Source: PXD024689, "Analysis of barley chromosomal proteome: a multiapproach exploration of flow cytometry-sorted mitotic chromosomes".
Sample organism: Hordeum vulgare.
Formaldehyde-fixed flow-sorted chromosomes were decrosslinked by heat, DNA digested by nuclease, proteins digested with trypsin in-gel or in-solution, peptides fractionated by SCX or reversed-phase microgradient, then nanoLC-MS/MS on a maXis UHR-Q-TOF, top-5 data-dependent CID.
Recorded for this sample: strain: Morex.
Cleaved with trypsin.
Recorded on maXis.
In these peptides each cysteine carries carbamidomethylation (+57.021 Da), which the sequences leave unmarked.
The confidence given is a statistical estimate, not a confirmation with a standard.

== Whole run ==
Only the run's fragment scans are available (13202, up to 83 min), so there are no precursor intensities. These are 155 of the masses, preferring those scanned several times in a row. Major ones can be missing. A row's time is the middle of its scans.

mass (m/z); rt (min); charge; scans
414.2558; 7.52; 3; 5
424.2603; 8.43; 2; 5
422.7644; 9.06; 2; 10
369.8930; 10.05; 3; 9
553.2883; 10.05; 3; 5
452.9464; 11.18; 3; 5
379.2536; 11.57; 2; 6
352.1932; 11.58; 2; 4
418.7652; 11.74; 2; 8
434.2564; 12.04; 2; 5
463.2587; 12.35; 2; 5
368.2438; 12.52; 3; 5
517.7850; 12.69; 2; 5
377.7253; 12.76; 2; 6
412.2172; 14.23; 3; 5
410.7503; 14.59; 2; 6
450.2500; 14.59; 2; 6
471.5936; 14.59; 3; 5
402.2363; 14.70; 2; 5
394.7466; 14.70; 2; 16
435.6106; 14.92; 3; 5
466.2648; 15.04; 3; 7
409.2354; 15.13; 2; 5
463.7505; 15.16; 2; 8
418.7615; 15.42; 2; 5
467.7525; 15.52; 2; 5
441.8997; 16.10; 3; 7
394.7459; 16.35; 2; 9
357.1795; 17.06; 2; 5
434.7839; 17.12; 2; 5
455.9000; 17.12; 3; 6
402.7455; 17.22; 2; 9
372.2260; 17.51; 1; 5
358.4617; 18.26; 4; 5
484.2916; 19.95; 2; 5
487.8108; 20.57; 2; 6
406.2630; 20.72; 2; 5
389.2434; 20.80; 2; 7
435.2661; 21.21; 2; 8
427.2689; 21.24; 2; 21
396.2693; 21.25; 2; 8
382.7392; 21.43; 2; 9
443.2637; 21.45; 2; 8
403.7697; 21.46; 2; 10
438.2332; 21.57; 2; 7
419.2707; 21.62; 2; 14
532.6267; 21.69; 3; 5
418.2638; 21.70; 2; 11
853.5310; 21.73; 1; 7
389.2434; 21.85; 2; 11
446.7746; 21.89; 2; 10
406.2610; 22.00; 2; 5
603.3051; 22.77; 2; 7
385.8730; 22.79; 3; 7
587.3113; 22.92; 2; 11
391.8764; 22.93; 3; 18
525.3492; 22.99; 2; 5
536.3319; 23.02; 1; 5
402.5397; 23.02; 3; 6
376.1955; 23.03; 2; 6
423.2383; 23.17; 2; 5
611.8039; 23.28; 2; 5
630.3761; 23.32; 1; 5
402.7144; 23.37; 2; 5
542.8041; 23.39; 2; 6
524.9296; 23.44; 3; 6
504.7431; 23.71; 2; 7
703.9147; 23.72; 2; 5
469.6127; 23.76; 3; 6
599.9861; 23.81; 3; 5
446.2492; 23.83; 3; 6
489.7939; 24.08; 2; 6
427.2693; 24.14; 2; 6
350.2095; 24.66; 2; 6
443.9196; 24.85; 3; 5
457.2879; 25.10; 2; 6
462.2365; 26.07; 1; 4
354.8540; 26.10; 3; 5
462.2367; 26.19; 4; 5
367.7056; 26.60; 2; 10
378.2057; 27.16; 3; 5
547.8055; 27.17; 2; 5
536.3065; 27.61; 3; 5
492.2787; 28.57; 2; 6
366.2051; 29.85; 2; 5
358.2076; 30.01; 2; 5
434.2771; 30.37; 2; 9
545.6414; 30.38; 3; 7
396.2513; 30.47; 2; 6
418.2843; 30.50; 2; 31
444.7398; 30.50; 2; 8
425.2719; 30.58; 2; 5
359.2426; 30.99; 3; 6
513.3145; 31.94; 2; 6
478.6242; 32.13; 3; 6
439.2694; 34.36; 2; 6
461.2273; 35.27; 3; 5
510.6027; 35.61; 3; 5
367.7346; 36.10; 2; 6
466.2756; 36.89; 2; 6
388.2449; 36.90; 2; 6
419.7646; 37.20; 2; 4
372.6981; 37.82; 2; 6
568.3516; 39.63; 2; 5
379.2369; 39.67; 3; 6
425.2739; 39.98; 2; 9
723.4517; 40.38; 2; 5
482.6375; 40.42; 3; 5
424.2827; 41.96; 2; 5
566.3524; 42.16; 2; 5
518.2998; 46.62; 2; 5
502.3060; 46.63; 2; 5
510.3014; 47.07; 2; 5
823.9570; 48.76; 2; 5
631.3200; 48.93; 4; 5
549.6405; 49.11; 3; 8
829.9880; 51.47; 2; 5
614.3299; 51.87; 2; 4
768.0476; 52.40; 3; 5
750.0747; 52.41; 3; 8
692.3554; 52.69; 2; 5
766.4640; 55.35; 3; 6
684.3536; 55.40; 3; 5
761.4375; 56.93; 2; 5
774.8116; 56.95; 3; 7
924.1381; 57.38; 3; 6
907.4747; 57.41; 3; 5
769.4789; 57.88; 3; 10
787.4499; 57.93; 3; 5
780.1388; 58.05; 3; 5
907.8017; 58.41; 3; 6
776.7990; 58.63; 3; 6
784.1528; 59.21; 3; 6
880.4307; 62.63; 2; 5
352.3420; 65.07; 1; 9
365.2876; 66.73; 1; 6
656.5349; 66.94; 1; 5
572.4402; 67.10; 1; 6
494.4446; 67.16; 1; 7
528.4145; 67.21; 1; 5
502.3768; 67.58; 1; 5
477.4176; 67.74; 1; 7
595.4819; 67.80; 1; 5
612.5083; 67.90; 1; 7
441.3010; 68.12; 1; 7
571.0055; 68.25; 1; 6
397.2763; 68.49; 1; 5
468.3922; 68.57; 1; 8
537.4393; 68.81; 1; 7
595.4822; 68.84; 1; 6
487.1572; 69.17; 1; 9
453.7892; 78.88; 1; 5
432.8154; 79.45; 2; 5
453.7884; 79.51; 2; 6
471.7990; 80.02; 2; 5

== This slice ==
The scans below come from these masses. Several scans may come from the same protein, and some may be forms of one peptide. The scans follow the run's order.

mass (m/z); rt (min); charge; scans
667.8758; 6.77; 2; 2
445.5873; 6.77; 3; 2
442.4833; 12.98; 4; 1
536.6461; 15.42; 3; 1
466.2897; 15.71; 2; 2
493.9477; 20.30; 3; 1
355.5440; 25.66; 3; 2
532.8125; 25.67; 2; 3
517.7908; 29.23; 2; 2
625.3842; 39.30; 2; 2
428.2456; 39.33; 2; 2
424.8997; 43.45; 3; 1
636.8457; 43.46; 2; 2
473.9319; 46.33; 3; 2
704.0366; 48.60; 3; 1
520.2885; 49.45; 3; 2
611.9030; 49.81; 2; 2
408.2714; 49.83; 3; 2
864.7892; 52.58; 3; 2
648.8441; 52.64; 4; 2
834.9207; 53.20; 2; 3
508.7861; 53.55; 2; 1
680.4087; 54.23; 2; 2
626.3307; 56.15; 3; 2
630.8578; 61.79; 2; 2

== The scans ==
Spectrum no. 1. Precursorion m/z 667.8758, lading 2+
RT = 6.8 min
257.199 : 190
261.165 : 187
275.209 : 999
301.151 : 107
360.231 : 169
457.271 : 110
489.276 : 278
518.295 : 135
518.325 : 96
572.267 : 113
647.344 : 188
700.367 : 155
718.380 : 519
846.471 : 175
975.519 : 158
Peak annotations: 257.199 y2-H2O | 261.165 b2 | 275.209 y2 | 360.231 b3 | 489.276 b4 | 518.295 y4 | 647.344 y5 | 700.367 y6-H2O | 718.380 y6 | 846.471 y7 | 975.519 y8
Candidate: FIVEKAEQDKK
ID confidence: 0.99
Other possibilities: none in contention
From: Prohibitin (LOC123395014, F2E048)

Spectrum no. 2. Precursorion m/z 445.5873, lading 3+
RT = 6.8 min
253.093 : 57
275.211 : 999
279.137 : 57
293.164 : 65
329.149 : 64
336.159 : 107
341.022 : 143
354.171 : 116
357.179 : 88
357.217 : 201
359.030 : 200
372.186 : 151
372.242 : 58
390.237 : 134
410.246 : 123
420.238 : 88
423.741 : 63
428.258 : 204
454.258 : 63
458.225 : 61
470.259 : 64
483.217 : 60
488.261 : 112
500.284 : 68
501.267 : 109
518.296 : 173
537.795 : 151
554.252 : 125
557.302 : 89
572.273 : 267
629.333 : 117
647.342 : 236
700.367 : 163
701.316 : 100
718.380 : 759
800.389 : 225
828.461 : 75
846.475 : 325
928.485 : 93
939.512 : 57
The same neutral mass as scan 1, at another charge and at about the same time. The peaks in common include scan 1's y2, y4, y5, y6 and y7.
Peak annotations: 275.211 y2 | 329.149 internal AEQ | 357.217 internal VEK | 390.237 y3 | 423.741 y7++ | 428.258 internal VEKA | 458.225 internal EKAE | 488.261 y8++ | 500.284 y4-H2O | 501.267 y4-NH3 | 518.296 y4 | 537.795 y9++ | 629.333 y5-H2O | 647.342 y5 | 700.367 y6-H2O | 718.380 y6 | 828.461 y7-H2O | 846.475 y7 | 928.485 b8-NH3
Candidate: FIVEKAEQDKK
ID confidence: 0.99
Other possibilities: none in contention
From: Prohibitin (LOC123395014, F2E048)

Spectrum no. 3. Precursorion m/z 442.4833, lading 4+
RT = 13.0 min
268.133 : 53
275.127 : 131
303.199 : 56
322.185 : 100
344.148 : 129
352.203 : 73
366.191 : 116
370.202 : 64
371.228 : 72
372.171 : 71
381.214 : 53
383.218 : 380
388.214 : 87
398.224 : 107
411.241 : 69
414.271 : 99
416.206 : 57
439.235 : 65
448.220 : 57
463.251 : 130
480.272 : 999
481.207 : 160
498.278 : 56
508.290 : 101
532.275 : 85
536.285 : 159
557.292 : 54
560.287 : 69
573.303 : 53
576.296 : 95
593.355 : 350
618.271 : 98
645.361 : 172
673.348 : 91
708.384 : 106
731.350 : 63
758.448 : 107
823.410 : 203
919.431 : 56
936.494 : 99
Peak annotations: 275.127 internal HH | 344.148 internal IDD | 366.191 y3-NH3 | 383.218 y3 | 388.214 internal IHH | 416.206 b8++ | 439.235 internal STIH | 463.251 y4-NH3 | 480.272 y4 | 481.207 internal HIDD | 536.285 internal PSTIH | 557.292 b6 | 593.355 y5 | 673.348 internal PSTIHH | 708.384 y6 | 823.410 y7 | 936.494 y8
Candidate: SAPSTIHHIDDLPHAR
ID confidence: 0.90
Other possibilities: none in contention
From: RRM domain-containing protein (LOC123412679, A0A8I7BIP3)

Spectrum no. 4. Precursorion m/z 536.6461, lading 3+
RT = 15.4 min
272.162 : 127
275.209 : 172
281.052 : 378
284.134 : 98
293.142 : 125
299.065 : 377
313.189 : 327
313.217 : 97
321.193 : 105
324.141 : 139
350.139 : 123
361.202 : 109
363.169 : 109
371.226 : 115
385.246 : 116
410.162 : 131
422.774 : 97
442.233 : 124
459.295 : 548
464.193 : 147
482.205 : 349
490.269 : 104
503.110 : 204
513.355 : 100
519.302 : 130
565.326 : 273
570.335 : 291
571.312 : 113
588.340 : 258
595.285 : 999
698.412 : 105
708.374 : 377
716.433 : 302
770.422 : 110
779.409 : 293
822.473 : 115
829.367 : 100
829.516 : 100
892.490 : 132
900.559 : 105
Peak annotations: 272.162 internal SAL | 275.209 y2 | 313.189 internal PSK | 385.246 internal SALL | 442.233 internal KEPS | 459.295 y4 | 464.193 b5-H2O | 482.205 b5 | 570.335 y5-H2O | 571.312 y5-NH3 | 588.340 y5 | 595.285 b6 | 698.412 y6-H2O | 708.374 b7 | 716.433 y6 | 779.409 b8 | 829.516 y7 | 892.490 b9 | 900.559 y8
Candidate: HADSALLALKEPSKK
ID confidence: 0.99
Other possibilities: none in contention
From: RRM domain-containing protein (LOC123443873, M0VXR8)

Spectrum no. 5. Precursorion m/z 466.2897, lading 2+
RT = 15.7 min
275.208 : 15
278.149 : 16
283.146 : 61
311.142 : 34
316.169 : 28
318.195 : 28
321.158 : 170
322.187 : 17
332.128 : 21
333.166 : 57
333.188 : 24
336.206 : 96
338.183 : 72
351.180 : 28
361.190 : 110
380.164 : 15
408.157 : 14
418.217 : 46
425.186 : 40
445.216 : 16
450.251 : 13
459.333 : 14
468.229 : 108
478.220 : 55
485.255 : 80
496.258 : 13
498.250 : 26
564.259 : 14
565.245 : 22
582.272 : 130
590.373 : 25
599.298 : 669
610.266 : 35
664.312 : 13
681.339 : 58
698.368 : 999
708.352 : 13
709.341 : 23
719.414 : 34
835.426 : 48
Peak annotations: 275.208 y2 | 459.333 y4 | 590.373 y5 | 719.414 y6
Candidate: VLEMALKK
ID confidence: 0.90
Other possibilities: none in contention
From: Predicted protein (LOC123430302, F2EE28)

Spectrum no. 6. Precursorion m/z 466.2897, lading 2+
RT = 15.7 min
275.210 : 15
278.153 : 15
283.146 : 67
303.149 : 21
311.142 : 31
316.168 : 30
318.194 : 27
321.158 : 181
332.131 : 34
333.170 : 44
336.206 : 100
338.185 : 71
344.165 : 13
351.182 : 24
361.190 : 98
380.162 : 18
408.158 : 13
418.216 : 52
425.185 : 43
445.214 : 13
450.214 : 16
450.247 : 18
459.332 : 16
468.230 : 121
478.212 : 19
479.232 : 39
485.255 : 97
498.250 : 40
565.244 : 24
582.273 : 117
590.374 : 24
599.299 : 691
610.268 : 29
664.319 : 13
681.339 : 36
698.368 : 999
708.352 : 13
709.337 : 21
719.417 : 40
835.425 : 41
The same precursor as scan 5 and at about the same time. Recurring here: that scan's y2, y4, y5 and y6.
Peak annotations: 275.210 y2 | 459.332 y4 | 590.374 y5 | 719.417 y6
Candidate: VLEMALKK
ID confidence: 0.90
Other possibilities: none in contention
From: Predicted protein (LOC123430302, F2EE28)

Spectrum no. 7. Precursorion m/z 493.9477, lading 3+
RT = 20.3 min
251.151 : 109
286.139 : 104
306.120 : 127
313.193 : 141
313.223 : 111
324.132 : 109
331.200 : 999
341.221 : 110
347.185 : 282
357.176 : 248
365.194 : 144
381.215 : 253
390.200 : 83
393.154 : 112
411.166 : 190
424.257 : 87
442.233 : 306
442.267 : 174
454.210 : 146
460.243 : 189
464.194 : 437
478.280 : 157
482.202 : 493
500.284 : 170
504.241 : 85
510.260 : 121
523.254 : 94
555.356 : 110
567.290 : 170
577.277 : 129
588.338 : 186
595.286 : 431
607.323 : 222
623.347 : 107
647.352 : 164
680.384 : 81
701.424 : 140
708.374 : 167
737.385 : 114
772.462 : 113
Against scan 4, this peptide measures about 128.10 Da lighter. Recurring here: scan 4's b5, b6 and b7. Shifted by that mass: that scan's y4 to 331.200 (y3 here), y5 to 460.243 (y4 here), y6 to 588.338 (y5 here), y7 to 701.424 (y6 here), y8 to 772.462 (y7 here).
Peak annotations: 306.120 b3-H2O | 313.193 y3-H2O | 313.223 internal ALK | 324.132 b3 | 331.200 y3 | 393.154 b4-H2O | 411.166 b4 | 442.233 y4-H2O | 442.267 internal ALKE | 454.210 a5 | 460.243 y4 | 464.194 b5-H2O | 482.202 b5 | 567.290 a6 | 577.277 b6-H2O | 588.338 y5 | 595.286 b6 | 701.424 y6 | 708.374 b7 | 772.462 y7
Candidate: HADSALLALKEPSK
ID confidence: 0.99
Other possibilities: none in contention
From: RRM domain-containing protein (LOC123443873, M0VXR8)

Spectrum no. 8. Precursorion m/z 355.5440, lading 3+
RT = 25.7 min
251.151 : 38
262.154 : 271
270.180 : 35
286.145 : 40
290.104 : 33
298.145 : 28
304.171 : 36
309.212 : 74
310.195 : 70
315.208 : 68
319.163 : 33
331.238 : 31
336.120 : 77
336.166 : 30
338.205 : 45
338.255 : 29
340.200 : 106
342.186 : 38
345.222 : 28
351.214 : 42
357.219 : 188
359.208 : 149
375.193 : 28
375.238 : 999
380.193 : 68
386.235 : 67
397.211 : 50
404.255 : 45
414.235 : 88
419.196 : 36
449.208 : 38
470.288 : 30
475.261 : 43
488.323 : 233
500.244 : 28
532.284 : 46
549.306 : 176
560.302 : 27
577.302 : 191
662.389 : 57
Peak annotations: 262.154 y2 | 286.145 internal LDG | 336.120 internal DGY | 357.219 b3 | 375.238 y3 | 397.211 b4-NH3 | 414.235 b4 | 449.208 internal LDGY | 488.323 y4 | 549.306 a5 | 577.302 b5
Candidate: KLDGYLLSR
ID confidence: 0.95
Other possibilities: none in contention
From: Translation elongation factor EF1B beta/delta subunit guanine nucleotide exchange domain-containing protein (LOC123425324, M0YVB7)

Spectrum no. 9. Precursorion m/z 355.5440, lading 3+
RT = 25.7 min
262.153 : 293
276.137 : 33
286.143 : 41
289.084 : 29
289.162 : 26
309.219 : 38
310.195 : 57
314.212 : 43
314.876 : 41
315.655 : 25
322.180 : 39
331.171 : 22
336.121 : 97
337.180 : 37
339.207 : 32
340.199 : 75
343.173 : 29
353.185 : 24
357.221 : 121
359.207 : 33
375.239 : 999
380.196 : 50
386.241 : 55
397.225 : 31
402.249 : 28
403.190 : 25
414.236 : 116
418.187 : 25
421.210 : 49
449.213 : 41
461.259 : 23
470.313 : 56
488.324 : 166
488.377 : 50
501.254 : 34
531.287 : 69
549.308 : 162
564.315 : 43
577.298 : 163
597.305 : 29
The same precursor as scan 8 and at about the same time. Recurring here: that scan's b4, b5, y2, y3 and y4.
Peak annotations: 262.153 y2 | 286.143 internal LDG | 314.212 internal LLS | 336.121 internal DGY | 337.180 b6-NH3++ | 339.207 b3-H2O | 375.239 y3 | 386.241 a4 | 414.236 b4 | 470.313 y4-H2O | 488.324 y4 | 549.308 a5 | 577.298 b5
Candidate: KLDGYLLSR
ID confidence: 0.90
Other possibilities: none in contention
From: Translation elongation factor EF1B beta/delta subunit guanine nucleotide exchange domain-containing protein (LOC123425324, M0YVB7)

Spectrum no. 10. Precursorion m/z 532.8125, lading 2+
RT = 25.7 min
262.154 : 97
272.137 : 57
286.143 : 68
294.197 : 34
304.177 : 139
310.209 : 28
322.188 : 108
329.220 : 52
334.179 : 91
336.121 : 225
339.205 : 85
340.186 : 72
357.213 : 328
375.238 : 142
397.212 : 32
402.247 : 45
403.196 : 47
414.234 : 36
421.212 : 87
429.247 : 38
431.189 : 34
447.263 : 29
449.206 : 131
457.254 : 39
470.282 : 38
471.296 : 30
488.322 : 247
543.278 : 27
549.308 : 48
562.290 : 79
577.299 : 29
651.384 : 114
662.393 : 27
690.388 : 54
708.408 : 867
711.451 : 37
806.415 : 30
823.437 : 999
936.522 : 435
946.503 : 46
Same neutral mass as scan 8, in a different charge state and at about the same time. Shared peaks include that scan's b3, b4, b5, y2, y3 and y4.
Peak annotations: 262.154 y2 | 286.143 internal LDG | 329.220 a3 | 334.179 internal GYL | 336.121 internal DGY | 339.205 b3-H2O | 340.186 b3-NH3 | 357.213 b3 | 375.238 y3 | 397.212 b4-NH3 | 402.247 b7++ | 414.234 b4 | 447.263 internal GYLL | 449.206 internal LDGY | 471.296 y4-NH3 | 488.322 y4 | 549.308 a5 | 577.299 b5 | 651.384 y5 | 662.393 a6 | 690.388 b6 | 708.408 y6 | 806.415 y7-NH3 | 823.437 y7 | 936.522 y8
Candidate: KLDGYLLSR
ID confidence: 0.99
Other possibilities: none in contention
From: Translation elongation factor EF1B beta/delta subunit guanine nucleotide exchange domain-containing protein (LOC123425324, M0YVB7)

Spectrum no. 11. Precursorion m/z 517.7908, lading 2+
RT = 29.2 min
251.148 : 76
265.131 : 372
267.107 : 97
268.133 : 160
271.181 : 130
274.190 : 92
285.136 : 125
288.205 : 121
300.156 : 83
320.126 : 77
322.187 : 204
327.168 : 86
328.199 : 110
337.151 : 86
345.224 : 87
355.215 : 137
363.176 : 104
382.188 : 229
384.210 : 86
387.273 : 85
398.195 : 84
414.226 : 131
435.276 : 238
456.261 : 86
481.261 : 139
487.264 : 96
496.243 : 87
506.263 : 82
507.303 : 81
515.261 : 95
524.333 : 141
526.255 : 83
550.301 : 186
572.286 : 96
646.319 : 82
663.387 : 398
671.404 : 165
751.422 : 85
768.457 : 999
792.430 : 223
Peak annotations: 271.181 y2-NH3 | 288.205 y2 | 435.276 y3 | 550.301 y4 | 663.387 y5 | 792.430 y6
Candidate: NKELDFLR
ID confidence: 0.99
Other possibilities: none in contention
From: Predicted protein (F2DJ19)

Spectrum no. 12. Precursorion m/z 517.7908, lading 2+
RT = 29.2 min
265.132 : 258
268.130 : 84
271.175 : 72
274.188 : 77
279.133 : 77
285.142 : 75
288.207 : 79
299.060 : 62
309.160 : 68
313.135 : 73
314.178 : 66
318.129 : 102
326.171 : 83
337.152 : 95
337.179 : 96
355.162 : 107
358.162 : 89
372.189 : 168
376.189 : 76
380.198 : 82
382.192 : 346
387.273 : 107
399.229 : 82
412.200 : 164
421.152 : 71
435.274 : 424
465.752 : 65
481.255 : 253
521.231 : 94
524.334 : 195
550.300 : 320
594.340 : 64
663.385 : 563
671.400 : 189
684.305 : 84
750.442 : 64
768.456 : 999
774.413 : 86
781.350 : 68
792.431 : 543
Same precursor as scan 11 and at about the same time. Recurring here: that scan's y2, y3, y4, y5 and y6.
Peak annotations: 271.175 y2-NH3 | 288.207 y2 | 355.162 b3-NH3 | 358.162 internal ELD | 372.189 b3 | 376.189 internal LDF | 435.274 y3 | 550.300 y4 | 663.385 y5 | 774.413 y6-H2O | 792.431 y6
Candidate: NKELDFLR
ID confidence: 0.99
Other possibilities: none in contention
From: Predicted protein (F2DJ19)

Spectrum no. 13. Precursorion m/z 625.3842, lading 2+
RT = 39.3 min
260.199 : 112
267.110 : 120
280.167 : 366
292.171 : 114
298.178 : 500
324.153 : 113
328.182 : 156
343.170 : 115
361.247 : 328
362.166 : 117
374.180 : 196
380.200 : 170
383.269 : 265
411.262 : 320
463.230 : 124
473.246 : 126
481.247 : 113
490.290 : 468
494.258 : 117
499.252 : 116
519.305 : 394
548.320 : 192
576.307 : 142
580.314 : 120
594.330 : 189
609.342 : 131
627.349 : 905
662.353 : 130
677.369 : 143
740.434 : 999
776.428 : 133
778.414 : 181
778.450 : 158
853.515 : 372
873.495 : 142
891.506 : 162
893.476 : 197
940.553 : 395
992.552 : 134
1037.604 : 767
Peak annotations: 260.199 y2 | 267.110 internal HE | 280.167 internal LPS-H2O | 298.178 internal LPS | 361.247 y3 | 411.262 internal LPSI | 490.290 y4 | 519.305 y9++ | 548.320 internal PSIIH | 609.342 y5-H2O | 627.349 y5 | 677.369 internal PSIIHE | 740.434 y6 | 853.515 y7 | 940.553 y8 | 1037.604 y9
Candidate: VLPSIIHETLK
ID confidence: 0.99
Other possibilities: none in contention
From: Prohibitin (LOC123395014, F2E048)

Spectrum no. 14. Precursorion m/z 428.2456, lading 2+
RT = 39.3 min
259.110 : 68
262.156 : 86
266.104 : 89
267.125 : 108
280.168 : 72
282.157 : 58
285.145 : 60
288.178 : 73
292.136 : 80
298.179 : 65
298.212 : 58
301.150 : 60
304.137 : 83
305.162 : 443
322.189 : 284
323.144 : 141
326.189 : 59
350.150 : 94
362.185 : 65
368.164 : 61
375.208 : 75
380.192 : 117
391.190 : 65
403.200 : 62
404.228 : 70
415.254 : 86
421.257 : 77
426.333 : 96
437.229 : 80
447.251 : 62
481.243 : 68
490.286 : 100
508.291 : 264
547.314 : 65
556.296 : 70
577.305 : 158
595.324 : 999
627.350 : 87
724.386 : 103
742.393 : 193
Peak annotations: 305.162 y2-NH3 | 322.189 y2 | 404.228 y3-NH3 | 421.257 y3 | 508.291 y4 | 595.324 y5 | 724.386 y6-H2O | 742.393 y6
Candidate: LFSSVFR
ID confidence: 0.90
Other possibilities: none in contention
From: Predicted protein (F2E1R5)

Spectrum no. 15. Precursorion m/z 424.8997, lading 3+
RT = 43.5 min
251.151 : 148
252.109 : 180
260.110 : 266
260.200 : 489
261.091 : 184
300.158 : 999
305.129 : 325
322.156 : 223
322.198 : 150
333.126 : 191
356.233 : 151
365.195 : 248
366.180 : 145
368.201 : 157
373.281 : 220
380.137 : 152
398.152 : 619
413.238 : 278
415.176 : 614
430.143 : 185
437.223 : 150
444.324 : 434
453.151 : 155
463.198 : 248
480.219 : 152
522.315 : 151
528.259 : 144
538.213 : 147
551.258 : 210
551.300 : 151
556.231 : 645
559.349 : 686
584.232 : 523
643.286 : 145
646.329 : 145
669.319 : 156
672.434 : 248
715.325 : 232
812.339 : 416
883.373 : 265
Peak annotations: 260.200 y2 | 300.158 internal IDA | 322.156 a2 | 365.195 internal NHI | 366.180 internal HID | 373.281 y3 | 415.176 internal YNH | 444.324 y4 | 528.259 internal YNHI | 559.349 y5 | 584.232 b4-NH3 | 672.434 y6 | 812.339 b6-NH3 | 883.373 b7-NH3
Candidate: WYNHIDALLK
ID confidence: 0.99
Other possibilities: none in contention
From: Translation elongation factor EF1B beta/delta subunit guanine nucleotide exchange domain-containing protein (LOC123425324, M0YVB7)

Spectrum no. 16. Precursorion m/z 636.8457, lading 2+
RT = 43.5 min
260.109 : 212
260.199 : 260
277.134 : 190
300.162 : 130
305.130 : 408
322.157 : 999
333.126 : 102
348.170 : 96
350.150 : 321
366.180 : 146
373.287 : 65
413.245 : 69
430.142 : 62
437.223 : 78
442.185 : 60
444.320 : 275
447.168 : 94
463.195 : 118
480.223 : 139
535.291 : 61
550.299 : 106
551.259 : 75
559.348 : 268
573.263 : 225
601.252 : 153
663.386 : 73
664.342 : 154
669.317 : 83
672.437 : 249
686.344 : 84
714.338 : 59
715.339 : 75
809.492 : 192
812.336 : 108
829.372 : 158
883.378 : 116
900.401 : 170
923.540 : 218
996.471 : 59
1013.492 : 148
The same neutral mass as scan 15, in a different charge state and at about the same time. Shared peaks include that scan's y2, y3, y4, y5 and y6.
Peak annotations: 260.199 y2 | 322.157 a2 | 350.150 b2 | 366.180 internal HID | 373.287 y3 | 413.245 internal IDAL | 442.185 b7-NH3++ | 444.320 y4 | 447.168 b3-NH3 | 480.223 internal NHID | 535.291 y9-NH3++ | 559.348 y5 | 573.263 a4 | 601.252 b4 | 672.437 y6 | 686.344 a5 | 714.338 b5 | 809.492 y7 | 812.336 b6-NH3 | 829.372 b6 | 883.378 b7-NH3 | 900.401 b7 | 923.540 y8 | 996.471 b8-NH3 | 1013.492 b8
Candidate: WYNHIDALLK
ID confidence: 0.99
Other possibilities: none in contention
From: Translation elongation factor EF1B beta/delta subunit guanine nucleotide exchange domain-containing protein (LOC123425324, M0YVB7)

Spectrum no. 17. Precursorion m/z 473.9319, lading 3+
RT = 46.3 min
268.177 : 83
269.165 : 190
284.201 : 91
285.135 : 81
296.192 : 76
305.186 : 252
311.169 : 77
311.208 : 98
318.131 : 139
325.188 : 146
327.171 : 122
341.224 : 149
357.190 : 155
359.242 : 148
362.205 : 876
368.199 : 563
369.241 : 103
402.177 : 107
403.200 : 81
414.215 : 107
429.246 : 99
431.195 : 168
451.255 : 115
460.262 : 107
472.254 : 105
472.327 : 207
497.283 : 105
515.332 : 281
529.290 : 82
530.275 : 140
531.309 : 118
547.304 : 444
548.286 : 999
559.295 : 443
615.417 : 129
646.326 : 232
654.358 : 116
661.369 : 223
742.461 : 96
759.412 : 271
Peak annotations: 284.201 internal GLL | 305.186 y3 | 311.208 b3-H2O | 362.205 y4 | 402.177 internal WGAS | 431.195 internal MEGL | 460.262 b4 | 472.254 y9-NH3++ | 530.275 y5-H2O | 548.286 y5 | 646.326 b6 | 661.369 y6 | 759.412 b7
Candidate: SIKMEGLLWGASK
ID confidence: 0.99
Other possibilities: none in contention
From: Translation elongation factor EF1B beta/delta subunit guanine nucleotide exchange domain-containing protein (LOC123425324, M0YVB7)

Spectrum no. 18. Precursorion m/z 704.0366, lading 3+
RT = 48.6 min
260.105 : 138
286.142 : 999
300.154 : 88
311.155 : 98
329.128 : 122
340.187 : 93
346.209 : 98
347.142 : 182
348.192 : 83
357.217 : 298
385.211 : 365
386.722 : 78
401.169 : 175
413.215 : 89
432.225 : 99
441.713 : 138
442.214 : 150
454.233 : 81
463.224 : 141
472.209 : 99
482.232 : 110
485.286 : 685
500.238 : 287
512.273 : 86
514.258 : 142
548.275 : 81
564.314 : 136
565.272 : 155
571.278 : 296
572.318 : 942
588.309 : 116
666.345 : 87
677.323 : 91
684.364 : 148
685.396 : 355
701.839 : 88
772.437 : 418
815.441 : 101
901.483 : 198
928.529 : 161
Peak annotations: 260.105 b2 | 329.128 b3-H2O | 347.142 b3 | 385.211 internal SLSP | 386.722 y7++ | 442.214 b4-H2O | 485.286 y4 | 548.275 b11++ | 572.318 y5 | 685.396 y6 | 772.437 y7 | 901.483 y8
Candidate: MQSLAGLHADALESLSPNVR at M+1
ID confidence: 0.90
Other possibilities: none in contention
From: Nucleosome assembly protein 1 (LOC123413544, A0A8I6YZG5)

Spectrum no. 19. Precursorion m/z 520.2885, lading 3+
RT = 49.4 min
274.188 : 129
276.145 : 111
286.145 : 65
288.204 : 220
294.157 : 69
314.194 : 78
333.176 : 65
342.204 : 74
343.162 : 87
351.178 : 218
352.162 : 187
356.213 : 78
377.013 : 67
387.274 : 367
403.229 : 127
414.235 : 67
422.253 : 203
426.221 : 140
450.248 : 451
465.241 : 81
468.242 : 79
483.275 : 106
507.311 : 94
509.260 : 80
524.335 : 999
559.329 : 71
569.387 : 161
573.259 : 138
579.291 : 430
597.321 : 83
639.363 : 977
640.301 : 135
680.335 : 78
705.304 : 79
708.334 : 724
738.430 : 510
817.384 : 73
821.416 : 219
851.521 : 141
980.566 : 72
Peak annotations: 276.145 b3-H2O | 288.204 y2 | 294.157 b3 | 342.204 internal EIV | 351.178 b4 | 352.162 internal VDH | 387.274 y3 | 422.253 a5 | 450.248 b5 | 507.311 y4-NH3 | 509.260 b10-H2O++ | 524.335 y4 | 579.291 b6 | 639.363 y5 | 680.335 a7 | 708.334 b7 | 738.430 y6 | 821.416 b8 | 851.521 y7 | 980.566 y8
Candidate: HGVGVEEIVDHVLR
ID confidence: 0.99
Other possibilities: none in contention
From: Urease accessory protein G (F2E9W7)

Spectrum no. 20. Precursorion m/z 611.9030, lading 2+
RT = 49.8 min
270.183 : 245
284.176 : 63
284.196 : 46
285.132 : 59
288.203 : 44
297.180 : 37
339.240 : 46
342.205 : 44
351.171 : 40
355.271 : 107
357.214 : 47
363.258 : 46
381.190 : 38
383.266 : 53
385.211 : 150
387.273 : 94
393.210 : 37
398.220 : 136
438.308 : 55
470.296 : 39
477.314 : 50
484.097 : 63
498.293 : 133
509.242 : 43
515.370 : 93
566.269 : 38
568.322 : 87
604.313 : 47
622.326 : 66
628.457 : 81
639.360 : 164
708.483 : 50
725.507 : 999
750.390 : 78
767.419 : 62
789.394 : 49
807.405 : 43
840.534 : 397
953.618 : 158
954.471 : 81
Peak annotations: 270.183 b3 | 284.196 internal GII | 288.203 y2 | 339.240 internal PLK | 342.205 internal IID | 355.271 a4 | 363.258 y6++ | 383.266 b4 | 387.273 y3 | 438.308 internal PLKV | 470.296 a5 | 477.314 y8++ | 498.293 b5 | 515.370 y4 | 628.457 y5 | 708.483 y6-NH3 | 725.507 y6 | 840.534 y7 | 953.618 y8
Candidate: VGIIDPLKVIR
ID confidence: 0.99
Other possibilities: none in contention
From: Predicted protein (LOC123430302, F2EE28)

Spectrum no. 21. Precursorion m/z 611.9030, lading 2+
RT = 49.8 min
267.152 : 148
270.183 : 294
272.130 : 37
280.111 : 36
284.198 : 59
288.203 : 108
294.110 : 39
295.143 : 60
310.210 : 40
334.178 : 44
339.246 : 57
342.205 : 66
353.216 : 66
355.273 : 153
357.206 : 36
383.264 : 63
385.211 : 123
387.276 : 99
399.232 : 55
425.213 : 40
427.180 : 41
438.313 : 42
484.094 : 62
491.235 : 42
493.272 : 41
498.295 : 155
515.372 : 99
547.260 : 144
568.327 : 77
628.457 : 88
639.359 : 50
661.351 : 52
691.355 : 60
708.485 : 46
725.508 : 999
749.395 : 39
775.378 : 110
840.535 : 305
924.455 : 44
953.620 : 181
Same precursor as scan 20 and at about the same time. Recurring here: scan 20's b5, y2, y3, y4, y5, y6, y7 and y8.
Peak annotations: 270.183 b3 | 284.198 internal GII | 288.203 y2 | 342.205 internal IID | 355.273 a4 | 383.264 b4 | 387.276 y3 | 438.313 internal PLKV | 498.295 b5 | 515.372 y4 | 628.457 y5 | 708.485 y6-NH3 | 725.508 y6 | 840.535 y7 | 953.620 y8
Candidate: VGIIDPLKVIR
ID confidence: 0.99
Other possibilities: none in contention
From: Predicted protein (LOC123430302, F2EE28)

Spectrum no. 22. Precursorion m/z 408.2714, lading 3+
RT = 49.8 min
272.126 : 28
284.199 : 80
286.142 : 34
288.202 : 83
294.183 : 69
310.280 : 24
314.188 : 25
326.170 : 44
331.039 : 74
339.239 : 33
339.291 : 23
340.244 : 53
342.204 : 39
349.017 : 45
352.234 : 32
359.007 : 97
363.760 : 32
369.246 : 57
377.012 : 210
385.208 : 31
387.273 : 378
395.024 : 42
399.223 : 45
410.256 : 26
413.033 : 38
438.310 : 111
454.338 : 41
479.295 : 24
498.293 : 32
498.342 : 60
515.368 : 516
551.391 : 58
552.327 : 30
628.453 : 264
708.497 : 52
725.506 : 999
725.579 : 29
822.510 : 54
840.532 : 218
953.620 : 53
Same neutral mass as scan 20, at another charge and at about the same time. Recurring here: that scan's b5, y2, y3, y4, y5, y6, y7 and y8.
Peak annotations: 284.199 internal GII | 288.202 y2 | 326.170 internal IDP | 339.239 internal PLK | 342.204 internal IID | 387.273 y3 | 399.223 internal GIID | 410.256 b8-NH3++ | 438.310 internal PLKV | 454.338 internal LKVI | 498.293 b5 | 498.342 y4-NH3 | 515.368 y4 | 551.391 internal PLKVI | 628.453 y5 | 725.506 y6 | 840.532 y7 | 953.620 y8
Candidate: VGIIDPLKVIR
ID confidence: 0.99
Other possibilities: none in contention
From: Predicted protein (LOC123430302, F2EE28)

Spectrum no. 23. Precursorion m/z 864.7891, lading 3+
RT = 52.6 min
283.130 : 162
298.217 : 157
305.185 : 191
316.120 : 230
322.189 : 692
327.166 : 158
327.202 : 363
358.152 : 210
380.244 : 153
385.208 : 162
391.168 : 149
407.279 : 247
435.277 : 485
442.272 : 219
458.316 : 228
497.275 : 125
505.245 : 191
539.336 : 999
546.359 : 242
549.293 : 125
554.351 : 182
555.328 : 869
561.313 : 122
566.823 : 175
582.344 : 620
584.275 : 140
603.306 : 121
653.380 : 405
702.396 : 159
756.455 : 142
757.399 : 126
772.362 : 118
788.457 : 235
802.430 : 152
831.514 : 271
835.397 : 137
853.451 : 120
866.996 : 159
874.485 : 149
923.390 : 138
Peak annotations: 298.217 b3 | 305.185 y3 | 322.189 y6-H2O++ | 407.279 a4 | 435.277 b4 | 546.359 y5 | 554.351 a5 | 566.823 y11++ | 582.344 b5 | 653.380 b6
Candidate: LLAHFASYGEIEEGPLGFDKLTGK
ID confidence: 0.90
Other possibilities: none in contention
From: RRM domain-containing protein (LOC123443873, M0VXR8)

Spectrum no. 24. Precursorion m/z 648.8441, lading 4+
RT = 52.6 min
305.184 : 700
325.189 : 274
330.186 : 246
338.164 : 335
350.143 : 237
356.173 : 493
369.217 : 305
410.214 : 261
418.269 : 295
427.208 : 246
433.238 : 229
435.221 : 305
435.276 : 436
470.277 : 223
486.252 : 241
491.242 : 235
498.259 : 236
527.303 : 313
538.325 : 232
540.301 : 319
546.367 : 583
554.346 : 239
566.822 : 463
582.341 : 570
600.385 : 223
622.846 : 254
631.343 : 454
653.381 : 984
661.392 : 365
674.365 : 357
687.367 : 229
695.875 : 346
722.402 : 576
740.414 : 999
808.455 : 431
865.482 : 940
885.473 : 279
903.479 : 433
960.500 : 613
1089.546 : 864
The same neutral mass as scan 23, at another charge and at about the same time. Recurring here: that scan's b4, b5, b6, y3, y5 and y11++.
Peak annotations: 305.184 y3 | 325.189 internal GPLG | 356.173 internal AHF | 418.269 y4 | 427.208 internal AHFA | 433.238 y8++ | 435.276 b4 | 546.367 y5 | 554.346 a5 | 566.822 y11++ | 582.341 b5 | 631.343 y12++ | 653.381 b6 | 661.392 y6 | 687.367 y13-NH3++ | 695.875 y13++ | 722.402 b7-H2O | 740.414 b7 | 808.455 y7 | 865.482 y8 | 885.473 b8-H2O | 903.479 b8 | 960.500 b9 | 1089.546 b10
Candidate: LLAHFASYGEIEEGPLGFDKLTGK
ID confidence: 0.99
Other possibilities: none in contention
From: RRM domain-containing protein (LOC123443873, M0VXR8)

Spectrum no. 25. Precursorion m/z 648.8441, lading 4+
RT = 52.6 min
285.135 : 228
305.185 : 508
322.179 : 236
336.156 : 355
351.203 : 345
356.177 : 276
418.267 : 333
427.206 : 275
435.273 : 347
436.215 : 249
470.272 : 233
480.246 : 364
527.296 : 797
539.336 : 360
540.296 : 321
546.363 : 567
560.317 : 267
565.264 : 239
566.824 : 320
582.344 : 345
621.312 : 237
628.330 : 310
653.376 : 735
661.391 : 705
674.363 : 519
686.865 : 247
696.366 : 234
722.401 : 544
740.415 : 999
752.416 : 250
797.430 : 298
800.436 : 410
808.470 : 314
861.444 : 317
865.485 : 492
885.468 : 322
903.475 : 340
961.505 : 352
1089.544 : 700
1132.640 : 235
Same precursor as scan 24 and at about the same time. Recurring here: scan 24's b10, y3, y4, y5, y6, y7, y8 and y11++.
Peak annotations: 285.135 internal HF | 305.185 y3 | 418.267 y4 | 435.273 b4 | 546.363 y5 | 566.824 y11++ | 582.344 b5 | 653.376 b6 | 661.391 y6 | 686.865 y13-H2O++ | 722.401 b7-H2O | 740.415 b7 | 752.416 y14++ | 808.470 y7 | 865.485 y8 | 885.468 b8-H2O | 903.475 b8 | 1089.544 b10 | 1132.640 y11
Candidate: LLAHFASYGEIEEGPLGFDKLTGK
ID confidence: 0.99
Other possibilities: none in contention
From: RRM domain-containing protein (LOC123443873, M0VXR8)

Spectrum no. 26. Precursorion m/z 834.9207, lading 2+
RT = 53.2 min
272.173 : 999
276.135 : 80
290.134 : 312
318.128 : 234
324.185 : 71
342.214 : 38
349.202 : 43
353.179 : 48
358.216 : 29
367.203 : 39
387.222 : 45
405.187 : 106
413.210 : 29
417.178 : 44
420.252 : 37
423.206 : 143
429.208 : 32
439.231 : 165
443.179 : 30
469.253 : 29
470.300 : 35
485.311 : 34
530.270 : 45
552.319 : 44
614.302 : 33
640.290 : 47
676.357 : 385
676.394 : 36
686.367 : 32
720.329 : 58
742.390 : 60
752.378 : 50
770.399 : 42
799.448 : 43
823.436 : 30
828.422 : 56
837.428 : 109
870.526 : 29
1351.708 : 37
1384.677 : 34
Peak annotations: 290.134 a2 | 318.128 b2 | 530.270 y4 | 676.357 y12++ | 686.367 y5 | 799.448 y6 | 1351.708 y12
Candidate: WMPPATGELRPEVW
ID confidence: 0.90
Other possibilities: none in contention
From: NADH dehydrogenase [ubiquinone] 1 alpha subcomplex subunit 13 (LOC123449458, A0A8I6XNB1)

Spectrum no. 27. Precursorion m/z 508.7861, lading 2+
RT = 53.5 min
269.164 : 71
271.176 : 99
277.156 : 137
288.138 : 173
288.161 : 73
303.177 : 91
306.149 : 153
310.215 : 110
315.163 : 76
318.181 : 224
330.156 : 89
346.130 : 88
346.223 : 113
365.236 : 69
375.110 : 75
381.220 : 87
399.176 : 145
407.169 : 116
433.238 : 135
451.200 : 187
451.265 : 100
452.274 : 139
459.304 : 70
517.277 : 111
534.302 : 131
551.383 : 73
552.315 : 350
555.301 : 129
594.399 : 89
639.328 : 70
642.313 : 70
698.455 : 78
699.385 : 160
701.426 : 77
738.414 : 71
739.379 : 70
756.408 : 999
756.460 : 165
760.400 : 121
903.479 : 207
Peak annotations: 271.176 y2-NH3 | 277.156 internal YL | 318.181 b3 | 451.265 y3 | 534.302 y4-H2O | 552.315 y4 | 699.385 y5 | 739.379 y6-NH3 | 756.408 y6 | 903.479 y7
Candidate: LFGFTYLR
ID confidence: 0.99
Other possibilities: none in contention
From: Beta-amylase (BMY1, P16098)

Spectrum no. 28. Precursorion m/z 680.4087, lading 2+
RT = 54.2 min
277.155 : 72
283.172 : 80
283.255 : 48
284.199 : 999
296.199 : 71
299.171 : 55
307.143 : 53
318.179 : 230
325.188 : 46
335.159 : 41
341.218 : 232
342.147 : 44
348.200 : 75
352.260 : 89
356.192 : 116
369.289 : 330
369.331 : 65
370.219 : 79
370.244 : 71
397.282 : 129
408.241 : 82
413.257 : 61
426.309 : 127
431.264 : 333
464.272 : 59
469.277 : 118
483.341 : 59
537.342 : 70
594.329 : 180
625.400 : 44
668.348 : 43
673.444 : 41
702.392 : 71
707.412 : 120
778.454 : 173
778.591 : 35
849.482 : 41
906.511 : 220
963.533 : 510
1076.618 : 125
Peak annotations: 277.155 internal LY | 284.199 b3 | 299.171 internal LGGA | 318.179 y3 | 341.218 internal GLLG | 369.289 a4 | 397.282 b4 | 413.257 y4-H2O | 431.264 y4 | 594.329 y5 | 707.412 y6 | 778.454 y7 | 849.482 y8 | 906.511 y9 | 963.533 y10 | 1076.618 y11
Candidate: LGLLGGAALYLGNK
ID confidence: 0.99
Other possibilities: none in contention
From: Prohibitin (LOC123395014, F2E048)

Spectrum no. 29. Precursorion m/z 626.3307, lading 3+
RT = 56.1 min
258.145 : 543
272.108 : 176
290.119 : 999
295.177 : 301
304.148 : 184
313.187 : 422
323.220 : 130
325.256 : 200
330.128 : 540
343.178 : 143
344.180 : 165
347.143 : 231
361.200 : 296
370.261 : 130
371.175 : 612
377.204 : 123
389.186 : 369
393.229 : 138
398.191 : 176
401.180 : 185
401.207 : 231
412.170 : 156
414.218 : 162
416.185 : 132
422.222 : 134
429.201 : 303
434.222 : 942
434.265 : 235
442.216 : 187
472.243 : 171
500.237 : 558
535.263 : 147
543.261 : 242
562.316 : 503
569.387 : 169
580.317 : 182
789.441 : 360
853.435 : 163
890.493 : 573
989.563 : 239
Peak annotations: 258.145 b3 | 272.108 internal SMA-H2O | 290.119 internal SMA | 371.175 b4-H2O | 377.204 y3 | 389.186 b4 | 429.201 internal VDDV | 434.222 y4 | 442.216 b5-H2O | 562.316 y5 | 789.441 y7 | 890.493 y8 | 989.563 y9
Candidate: GISMAVDDVVTNLKGMAR
ID confidence: 0.90
Other possibilities: none in contention
From: Predicted protein (LOC123430302, F2EE28)

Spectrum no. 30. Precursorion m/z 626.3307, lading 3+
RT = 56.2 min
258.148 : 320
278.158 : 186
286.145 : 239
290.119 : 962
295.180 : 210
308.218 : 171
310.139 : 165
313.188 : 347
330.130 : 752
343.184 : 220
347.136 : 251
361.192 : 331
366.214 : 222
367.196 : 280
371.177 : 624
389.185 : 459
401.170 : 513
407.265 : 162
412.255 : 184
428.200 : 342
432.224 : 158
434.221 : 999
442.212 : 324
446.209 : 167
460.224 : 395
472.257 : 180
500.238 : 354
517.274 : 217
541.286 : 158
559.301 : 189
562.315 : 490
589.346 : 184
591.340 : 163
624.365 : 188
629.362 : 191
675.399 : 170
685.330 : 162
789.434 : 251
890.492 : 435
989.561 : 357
The same precursor as scan 29 and at about the same time. The peaks in common include that scan's b3, b4, y4, y5, y7, y8 and y9.
Peak annotations: 258.148 b3 | 290.119 internal SMA | 330.130 internal VDD | 361.192 a4 | 371.177 b4-H2O | 389.185 b4 | 401.170 internal AVDD | 434.221 y4 | 442.212 b5-H2O | 460.224 b5 | 541.286 b6-H2O | 559.301 b6 | 562.315 y5 | 675.399 y6 | 789.434 y7 | 890.492 y8 | 989.561 y9
Candidate: GISMAVDDVVTNLKGMAR
ID confidence: 0.99
Other possibilities: none in contention
From: Predicted protein (LOC123430302, F2EE28)

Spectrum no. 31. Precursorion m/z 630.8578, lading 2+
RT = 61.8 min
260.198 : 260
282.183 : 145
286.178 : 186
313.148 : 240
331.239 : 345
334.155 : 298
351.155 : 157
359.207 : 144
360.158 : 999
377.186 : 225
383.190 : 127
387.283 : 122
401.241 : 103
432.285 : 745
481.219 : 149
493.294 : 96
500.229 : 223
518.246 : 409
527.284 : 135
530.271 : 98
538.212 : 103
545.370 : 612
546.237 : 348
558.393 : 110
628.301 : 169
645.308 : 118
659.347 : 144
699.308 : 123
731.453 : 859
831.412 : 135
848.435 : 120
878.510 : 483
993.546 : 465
Peak annotations: 260.198 y2 | 286.178 internal LTA | 331.239 y3 | 334.155 internal FW | 360.158 internal PDF | 383.190 b4 | 432.285 y4 | 530.271 b5 | 545.370 y5 | 546.237 internal PDFW | 731.453 y6 | 878.510 y7 | 993.546 y8
Candidate: GIPDFWLTALK
ID confidence: 0.99
Other possibilities: none in contention
From: Nucleosome assembly protein 1 (LOC123413544, A0A8I6YZG5)

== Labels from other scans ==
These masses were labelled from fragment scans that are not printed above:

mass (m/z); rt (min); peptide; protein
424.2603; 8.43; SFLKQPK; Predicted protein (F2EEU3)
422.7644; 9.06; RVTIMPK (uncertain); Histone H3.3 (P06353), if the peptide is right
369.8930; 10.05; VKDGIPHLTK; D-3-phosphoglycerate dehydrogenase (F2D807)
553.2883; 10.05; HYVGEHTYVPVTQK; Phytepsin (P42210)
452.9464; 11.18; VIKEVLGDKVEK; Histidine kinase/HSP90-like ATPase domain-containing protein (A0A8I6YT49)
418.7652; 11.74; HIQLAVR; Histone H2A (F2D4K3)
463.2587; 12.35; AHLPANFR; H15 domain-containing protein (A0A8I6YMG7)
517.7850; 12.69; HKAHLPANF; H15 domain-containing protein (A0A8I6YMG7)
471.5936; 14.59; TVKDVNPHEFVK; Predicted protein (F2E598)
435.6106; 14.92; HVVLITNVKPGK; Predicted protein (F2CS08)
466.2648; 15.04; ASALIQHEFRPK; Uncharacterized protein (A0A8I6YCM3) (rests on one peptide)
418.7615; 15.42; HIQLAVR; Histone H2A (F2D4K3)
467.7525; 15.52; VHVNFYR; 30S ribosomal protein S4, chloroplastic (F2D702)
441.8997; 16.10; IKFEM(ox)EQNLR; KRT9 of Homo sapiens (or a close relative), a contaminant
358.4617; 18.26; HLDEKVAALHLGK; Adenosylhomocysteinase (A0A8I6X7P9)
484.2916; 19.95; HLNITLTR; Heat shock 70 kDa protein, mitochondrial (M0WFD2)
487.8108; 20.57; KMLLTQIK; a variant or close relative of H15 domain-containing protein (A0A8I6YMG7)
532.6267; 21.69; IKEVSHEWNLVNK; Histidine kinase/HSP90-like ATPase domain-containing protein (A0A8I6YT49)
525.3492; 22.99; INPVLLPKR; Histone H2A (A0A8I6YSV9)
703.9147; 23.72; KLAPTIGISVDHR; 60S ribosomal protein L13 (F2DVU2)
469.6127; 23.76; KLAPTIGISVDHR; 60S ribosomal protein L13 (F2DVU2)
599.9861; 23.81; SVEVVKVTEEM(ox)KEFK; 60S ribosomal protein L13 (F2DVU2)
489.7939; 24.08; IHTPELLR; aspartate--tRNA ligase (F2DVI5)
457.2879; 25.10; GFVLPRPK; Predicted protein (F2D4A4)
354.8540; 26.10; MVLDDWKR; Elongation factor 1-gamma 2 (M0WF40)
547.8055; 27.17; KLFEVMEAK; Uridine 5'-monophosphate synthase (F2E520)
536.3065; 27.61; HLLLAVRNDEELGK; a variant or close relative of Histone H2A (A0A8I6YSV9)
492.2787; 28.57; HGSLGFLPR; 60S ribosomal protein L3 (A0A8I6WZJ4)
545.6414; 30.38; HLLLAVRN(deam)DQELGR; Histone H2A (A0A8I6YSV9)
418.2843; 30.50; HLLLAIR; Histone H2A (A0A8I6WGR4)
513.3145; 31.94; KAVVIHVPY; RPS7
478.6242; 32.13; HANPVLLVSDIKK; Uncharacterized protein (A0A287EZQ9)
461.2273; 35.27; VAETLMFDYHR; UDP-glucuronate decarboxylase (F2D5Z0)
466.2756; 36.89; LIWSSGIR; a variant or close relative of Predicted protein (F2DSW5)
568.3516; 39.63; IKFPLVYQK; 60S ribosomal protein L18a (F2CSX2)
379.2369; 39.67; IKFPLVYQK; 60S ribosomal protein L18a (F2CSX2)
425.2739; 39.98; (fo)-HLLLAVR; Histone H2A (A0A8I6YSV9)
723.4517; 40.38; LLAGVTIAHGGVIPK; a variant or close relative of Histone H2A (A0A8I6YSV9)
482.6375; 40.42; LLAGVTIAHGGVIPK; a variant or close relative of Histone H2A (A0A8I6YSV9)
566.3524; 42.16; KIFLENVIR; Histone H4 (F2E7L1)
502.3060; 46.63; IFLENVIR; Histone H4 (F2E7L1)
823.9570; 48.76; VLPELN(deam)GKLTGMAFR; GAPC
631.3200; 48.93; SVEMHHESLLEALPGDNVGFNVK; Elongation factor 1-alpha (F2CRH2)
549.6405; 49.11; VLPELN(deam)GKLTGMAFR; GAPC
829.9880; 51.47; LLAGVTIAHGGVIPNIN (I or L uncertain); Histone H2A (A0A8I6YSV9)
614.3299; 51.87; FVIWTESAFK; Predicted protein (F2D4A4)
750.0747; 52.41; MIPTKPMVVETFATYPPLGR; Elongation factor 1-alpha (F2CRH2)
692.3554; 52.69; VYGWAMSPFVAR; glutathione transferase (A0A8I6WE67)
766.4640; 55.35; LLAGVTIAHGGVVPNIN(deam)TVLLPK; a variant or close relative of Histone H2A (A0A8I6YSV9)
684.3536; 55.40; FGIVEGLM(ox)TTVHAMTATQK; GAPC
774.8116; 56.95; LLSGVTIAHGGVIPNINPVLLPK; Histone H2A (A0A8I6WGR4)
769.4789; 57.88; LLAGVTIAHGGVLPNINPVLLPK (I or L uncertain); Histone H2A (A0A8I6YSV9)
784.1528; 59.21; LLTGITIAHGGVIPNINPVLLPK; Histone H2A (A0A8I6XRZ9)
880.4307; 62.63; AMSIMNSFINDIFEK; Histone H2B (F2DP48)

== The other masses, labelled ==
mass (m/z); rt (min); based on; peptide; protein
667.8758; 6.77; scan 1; FIVEKAEQDKK; Prohibitin (F2E048)
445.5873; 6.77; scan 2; FIVEKAEQDKK; Prohibitin (F2E048)
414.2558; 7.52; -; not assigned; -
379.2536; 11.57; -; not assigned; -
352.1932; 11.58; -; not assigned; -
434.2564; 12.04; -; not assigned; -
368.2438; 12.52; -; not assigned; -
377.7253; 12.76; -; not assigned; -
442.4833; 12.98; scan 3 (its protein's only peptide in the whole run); SAPSTIHHIDDLPHAR; RRM domain-containing protein (A0A8I7BIP3) (rests on one peptide)
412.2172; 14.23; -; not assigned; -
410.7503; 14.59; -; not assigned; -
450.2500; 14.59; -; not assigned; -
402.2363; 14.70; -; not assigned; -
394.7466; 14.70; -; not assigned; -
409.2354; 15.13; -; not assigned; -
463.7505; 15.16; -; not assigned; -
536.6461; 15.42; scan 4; HADSALLALKEPSKK; RRM domain-containing protein (M0VXR8)
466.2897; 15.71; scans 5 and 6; VLEMALKK; Predicted protein (F2EE28)
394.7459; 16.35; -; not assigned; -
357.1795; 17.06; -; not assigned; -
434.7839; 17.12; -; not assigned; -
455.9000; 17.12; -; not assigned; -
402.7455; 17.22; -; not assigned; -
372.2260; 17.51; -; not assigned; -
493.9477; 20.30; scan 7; HADSALLALKEPSK; RRM domain-containing protein (M0VXR8)
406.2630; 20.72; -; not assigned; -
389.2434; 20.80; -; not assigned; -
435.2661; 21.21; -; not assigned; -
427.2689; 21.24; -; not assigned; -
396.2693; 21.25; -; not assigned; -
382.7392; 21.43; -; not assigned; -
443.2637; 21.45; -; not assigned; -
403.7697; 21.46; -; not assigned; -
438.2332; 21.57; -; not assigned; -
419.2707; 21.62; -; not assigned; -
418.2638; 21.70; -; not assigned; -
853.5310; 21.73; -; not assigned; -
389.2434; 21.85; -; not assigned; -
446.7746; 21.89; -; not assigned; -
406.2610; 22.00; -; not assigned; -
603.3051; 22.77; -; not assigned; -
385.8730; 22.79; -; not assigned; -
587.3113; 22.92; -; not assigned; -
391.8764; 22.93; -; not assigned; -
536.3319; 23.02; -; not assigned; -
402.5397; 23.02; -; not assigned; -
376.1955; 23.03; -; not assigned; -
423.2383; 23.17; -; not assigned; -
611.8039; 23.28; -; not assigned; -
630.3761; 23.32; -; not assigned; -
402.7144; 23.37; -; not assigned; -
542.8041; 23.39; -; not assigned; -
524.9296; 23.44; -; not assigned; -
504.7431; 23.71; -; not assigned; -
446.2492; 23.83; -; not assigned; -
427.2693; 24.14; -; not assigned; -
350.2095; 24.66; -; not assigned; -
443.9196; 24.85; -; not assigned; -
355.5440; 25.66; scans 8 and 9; KLDGYLLSR; Translation elongation factor EF1B beta/delta subunit guanine nucleotide exchange domain-containing protein (M0YVB7)
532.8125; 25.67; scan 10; KLDGYLLSR; Translation elongation factor EF1B beta/delta subunit guanine nucleotide exchange domain-containing protein (M0YVB7)
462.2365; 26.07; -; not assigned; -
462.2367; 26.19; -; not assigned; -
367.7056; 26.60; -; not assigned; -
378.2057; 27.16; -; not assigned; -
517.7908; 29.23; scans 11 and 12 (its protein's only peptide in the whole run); NKELDFLR; Predicted protein (F2DJ19) (rests on one peptide)
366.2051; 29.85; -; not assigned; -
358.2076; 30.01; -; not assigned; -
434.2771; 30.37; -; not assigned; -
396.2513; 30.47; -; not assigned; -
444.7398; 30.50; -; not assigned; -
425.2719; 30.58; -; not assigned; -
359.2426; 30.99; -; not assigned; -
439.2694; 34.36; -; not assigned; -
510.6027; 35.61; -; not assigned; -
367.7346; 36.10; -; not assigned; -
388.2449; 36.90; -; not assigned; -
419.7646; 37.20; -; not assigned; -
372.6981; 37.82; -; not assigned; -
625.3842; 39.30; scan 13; VLPSIIHETLK; Prohibitin (F2E048)
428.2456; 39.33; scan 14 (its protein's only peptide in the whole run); LFSSVFR; Predicted protein (F2E1R5) (rests on one peptide)
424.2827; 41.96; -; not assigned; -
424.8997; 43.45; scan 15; WYNHIDALLK; Translation elongation factor EF1B beta/delta subunit guanine nucleotide exchange domain-containing protein (M0YVB7)
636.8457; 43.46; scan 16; WYNHIDALLK; Translation elongation factor EF1B beta/delta subunit guanine nucleotide exchange domain-containing protein (M0YVB7)
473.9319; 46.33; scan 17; SIKMEGLLWGASK; Translation elongation factor EF1B beta/delta subunit guanine nucleotide exchange domain-containing protein (M0YVB7)
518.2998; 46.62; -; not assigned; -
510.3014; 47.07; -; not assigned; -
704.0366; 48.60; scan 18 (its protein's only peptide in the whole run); MQSLAGLHADALESLSPNVR at M+1; Nucleosome assembly protein 1 (A0A8I6YZG5) (rests on one peptide)
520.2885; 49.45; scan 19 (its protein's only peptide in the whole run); HGVGVEEIVDHVLR; Urease accessory protein G (F2E9W7) (rests on one peptide)
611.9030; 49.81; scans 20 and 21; VGIIDPLKVIR; Predicted protein (F2EE28)
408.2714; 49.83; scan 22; VGIIDPLKVIR; Predicted protein (F2EE28)
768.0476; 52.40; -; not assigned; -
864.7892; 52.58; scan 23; LLAHFASYGEIEEGPLGFDKLTGK; RRM domain-containing protein (M0VXR8)
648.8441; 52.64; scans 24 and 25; LLAHFASYGEIEEGPLGFDKLTGK; RRM domain-containing protein (M0VXR8)
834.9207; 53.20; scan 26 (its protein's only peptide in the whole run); WMPPATGELRPEVW; NADH dehydrogenase [ubiquinone] 1 alpha subcomplex subunit 13 (A0A8I6XNB1) (rests on one peptide)
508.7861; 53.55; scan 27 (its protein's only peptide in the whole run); LFGFTYLR; BMY1 (rests on one peptide)
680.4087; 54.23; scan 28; LGLLGGAALYLGNK; Prohibitin (F2E048)
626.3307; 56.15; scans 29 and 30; GISMAVDDVVTNLKGMAR; Predicted protein (F2EE28)
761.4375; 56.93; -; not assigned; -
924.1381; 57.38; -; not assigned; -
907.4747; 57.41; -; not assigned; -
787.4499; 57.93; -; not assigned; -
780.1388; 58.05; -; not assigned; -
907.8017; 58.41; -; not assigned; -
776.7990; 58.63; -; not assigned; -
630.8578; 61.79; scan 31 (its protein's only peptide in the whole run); GIPDFWLTALK; Nucleosome assembly protein 1 (A0A8I6YZG5) (rests on one peptide)
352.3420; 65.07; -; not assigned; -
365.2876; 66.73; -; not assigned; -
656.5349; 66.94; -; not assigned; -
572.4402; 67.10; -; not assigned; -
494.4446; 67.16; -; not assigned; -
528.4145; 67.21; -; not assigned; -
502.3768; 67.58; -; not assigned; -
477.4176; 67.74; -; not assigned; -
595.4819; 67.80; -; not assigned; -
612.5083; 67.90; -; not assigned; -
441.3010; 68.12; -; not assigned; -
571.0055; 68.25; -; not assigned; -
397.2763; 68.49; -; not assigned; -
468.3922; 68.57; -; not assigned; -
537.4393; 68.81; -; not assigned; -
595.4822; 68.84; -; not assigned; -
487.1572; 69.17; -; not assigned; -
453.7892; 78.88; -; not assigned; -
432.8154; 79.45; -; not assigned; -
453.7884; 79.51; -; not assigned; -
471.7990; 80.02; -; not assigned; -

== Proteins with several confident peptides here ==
- Scans 1, 2, 13 and 28: 3 peptides of Prohibitin (LOC123395014, F2E048). These scans cover residues 21-34, 127-137 and 207-217 of its 289 residues.
- Scans 4, 7, 23, 24 and 25: 3 peptides of RRM domain-containing protein (LOC123443873, M0VXR8). These scans cover residues 125-139 and 192-215 of its 441 residues.
- Scans 5, 6, 20, 21, 22, 29 and 30: 3 peptides of Predicted protein (LOC123430302, F2EE28). These scans cover residues 150-167, 267-274 and 523-533 of its 574 residues.
- Scans 8, 9, 10, 15, 16 and 17: 3 peptides of Translation elongation factor EF1B beta/delta subunit guanine nucleotide exchange domain-containing protein (LOC123425324, M0YVB7). These scans cover residues 15-23, 56-65 and 162-174 of its 226 residues.
- Scans 18 and 31: 2 peptides of Nucleosome assembly protein 1 (LOC123413544, A0A8I6YZG5). These scans cover residues 40-59 and 133-143 of its 380 residues.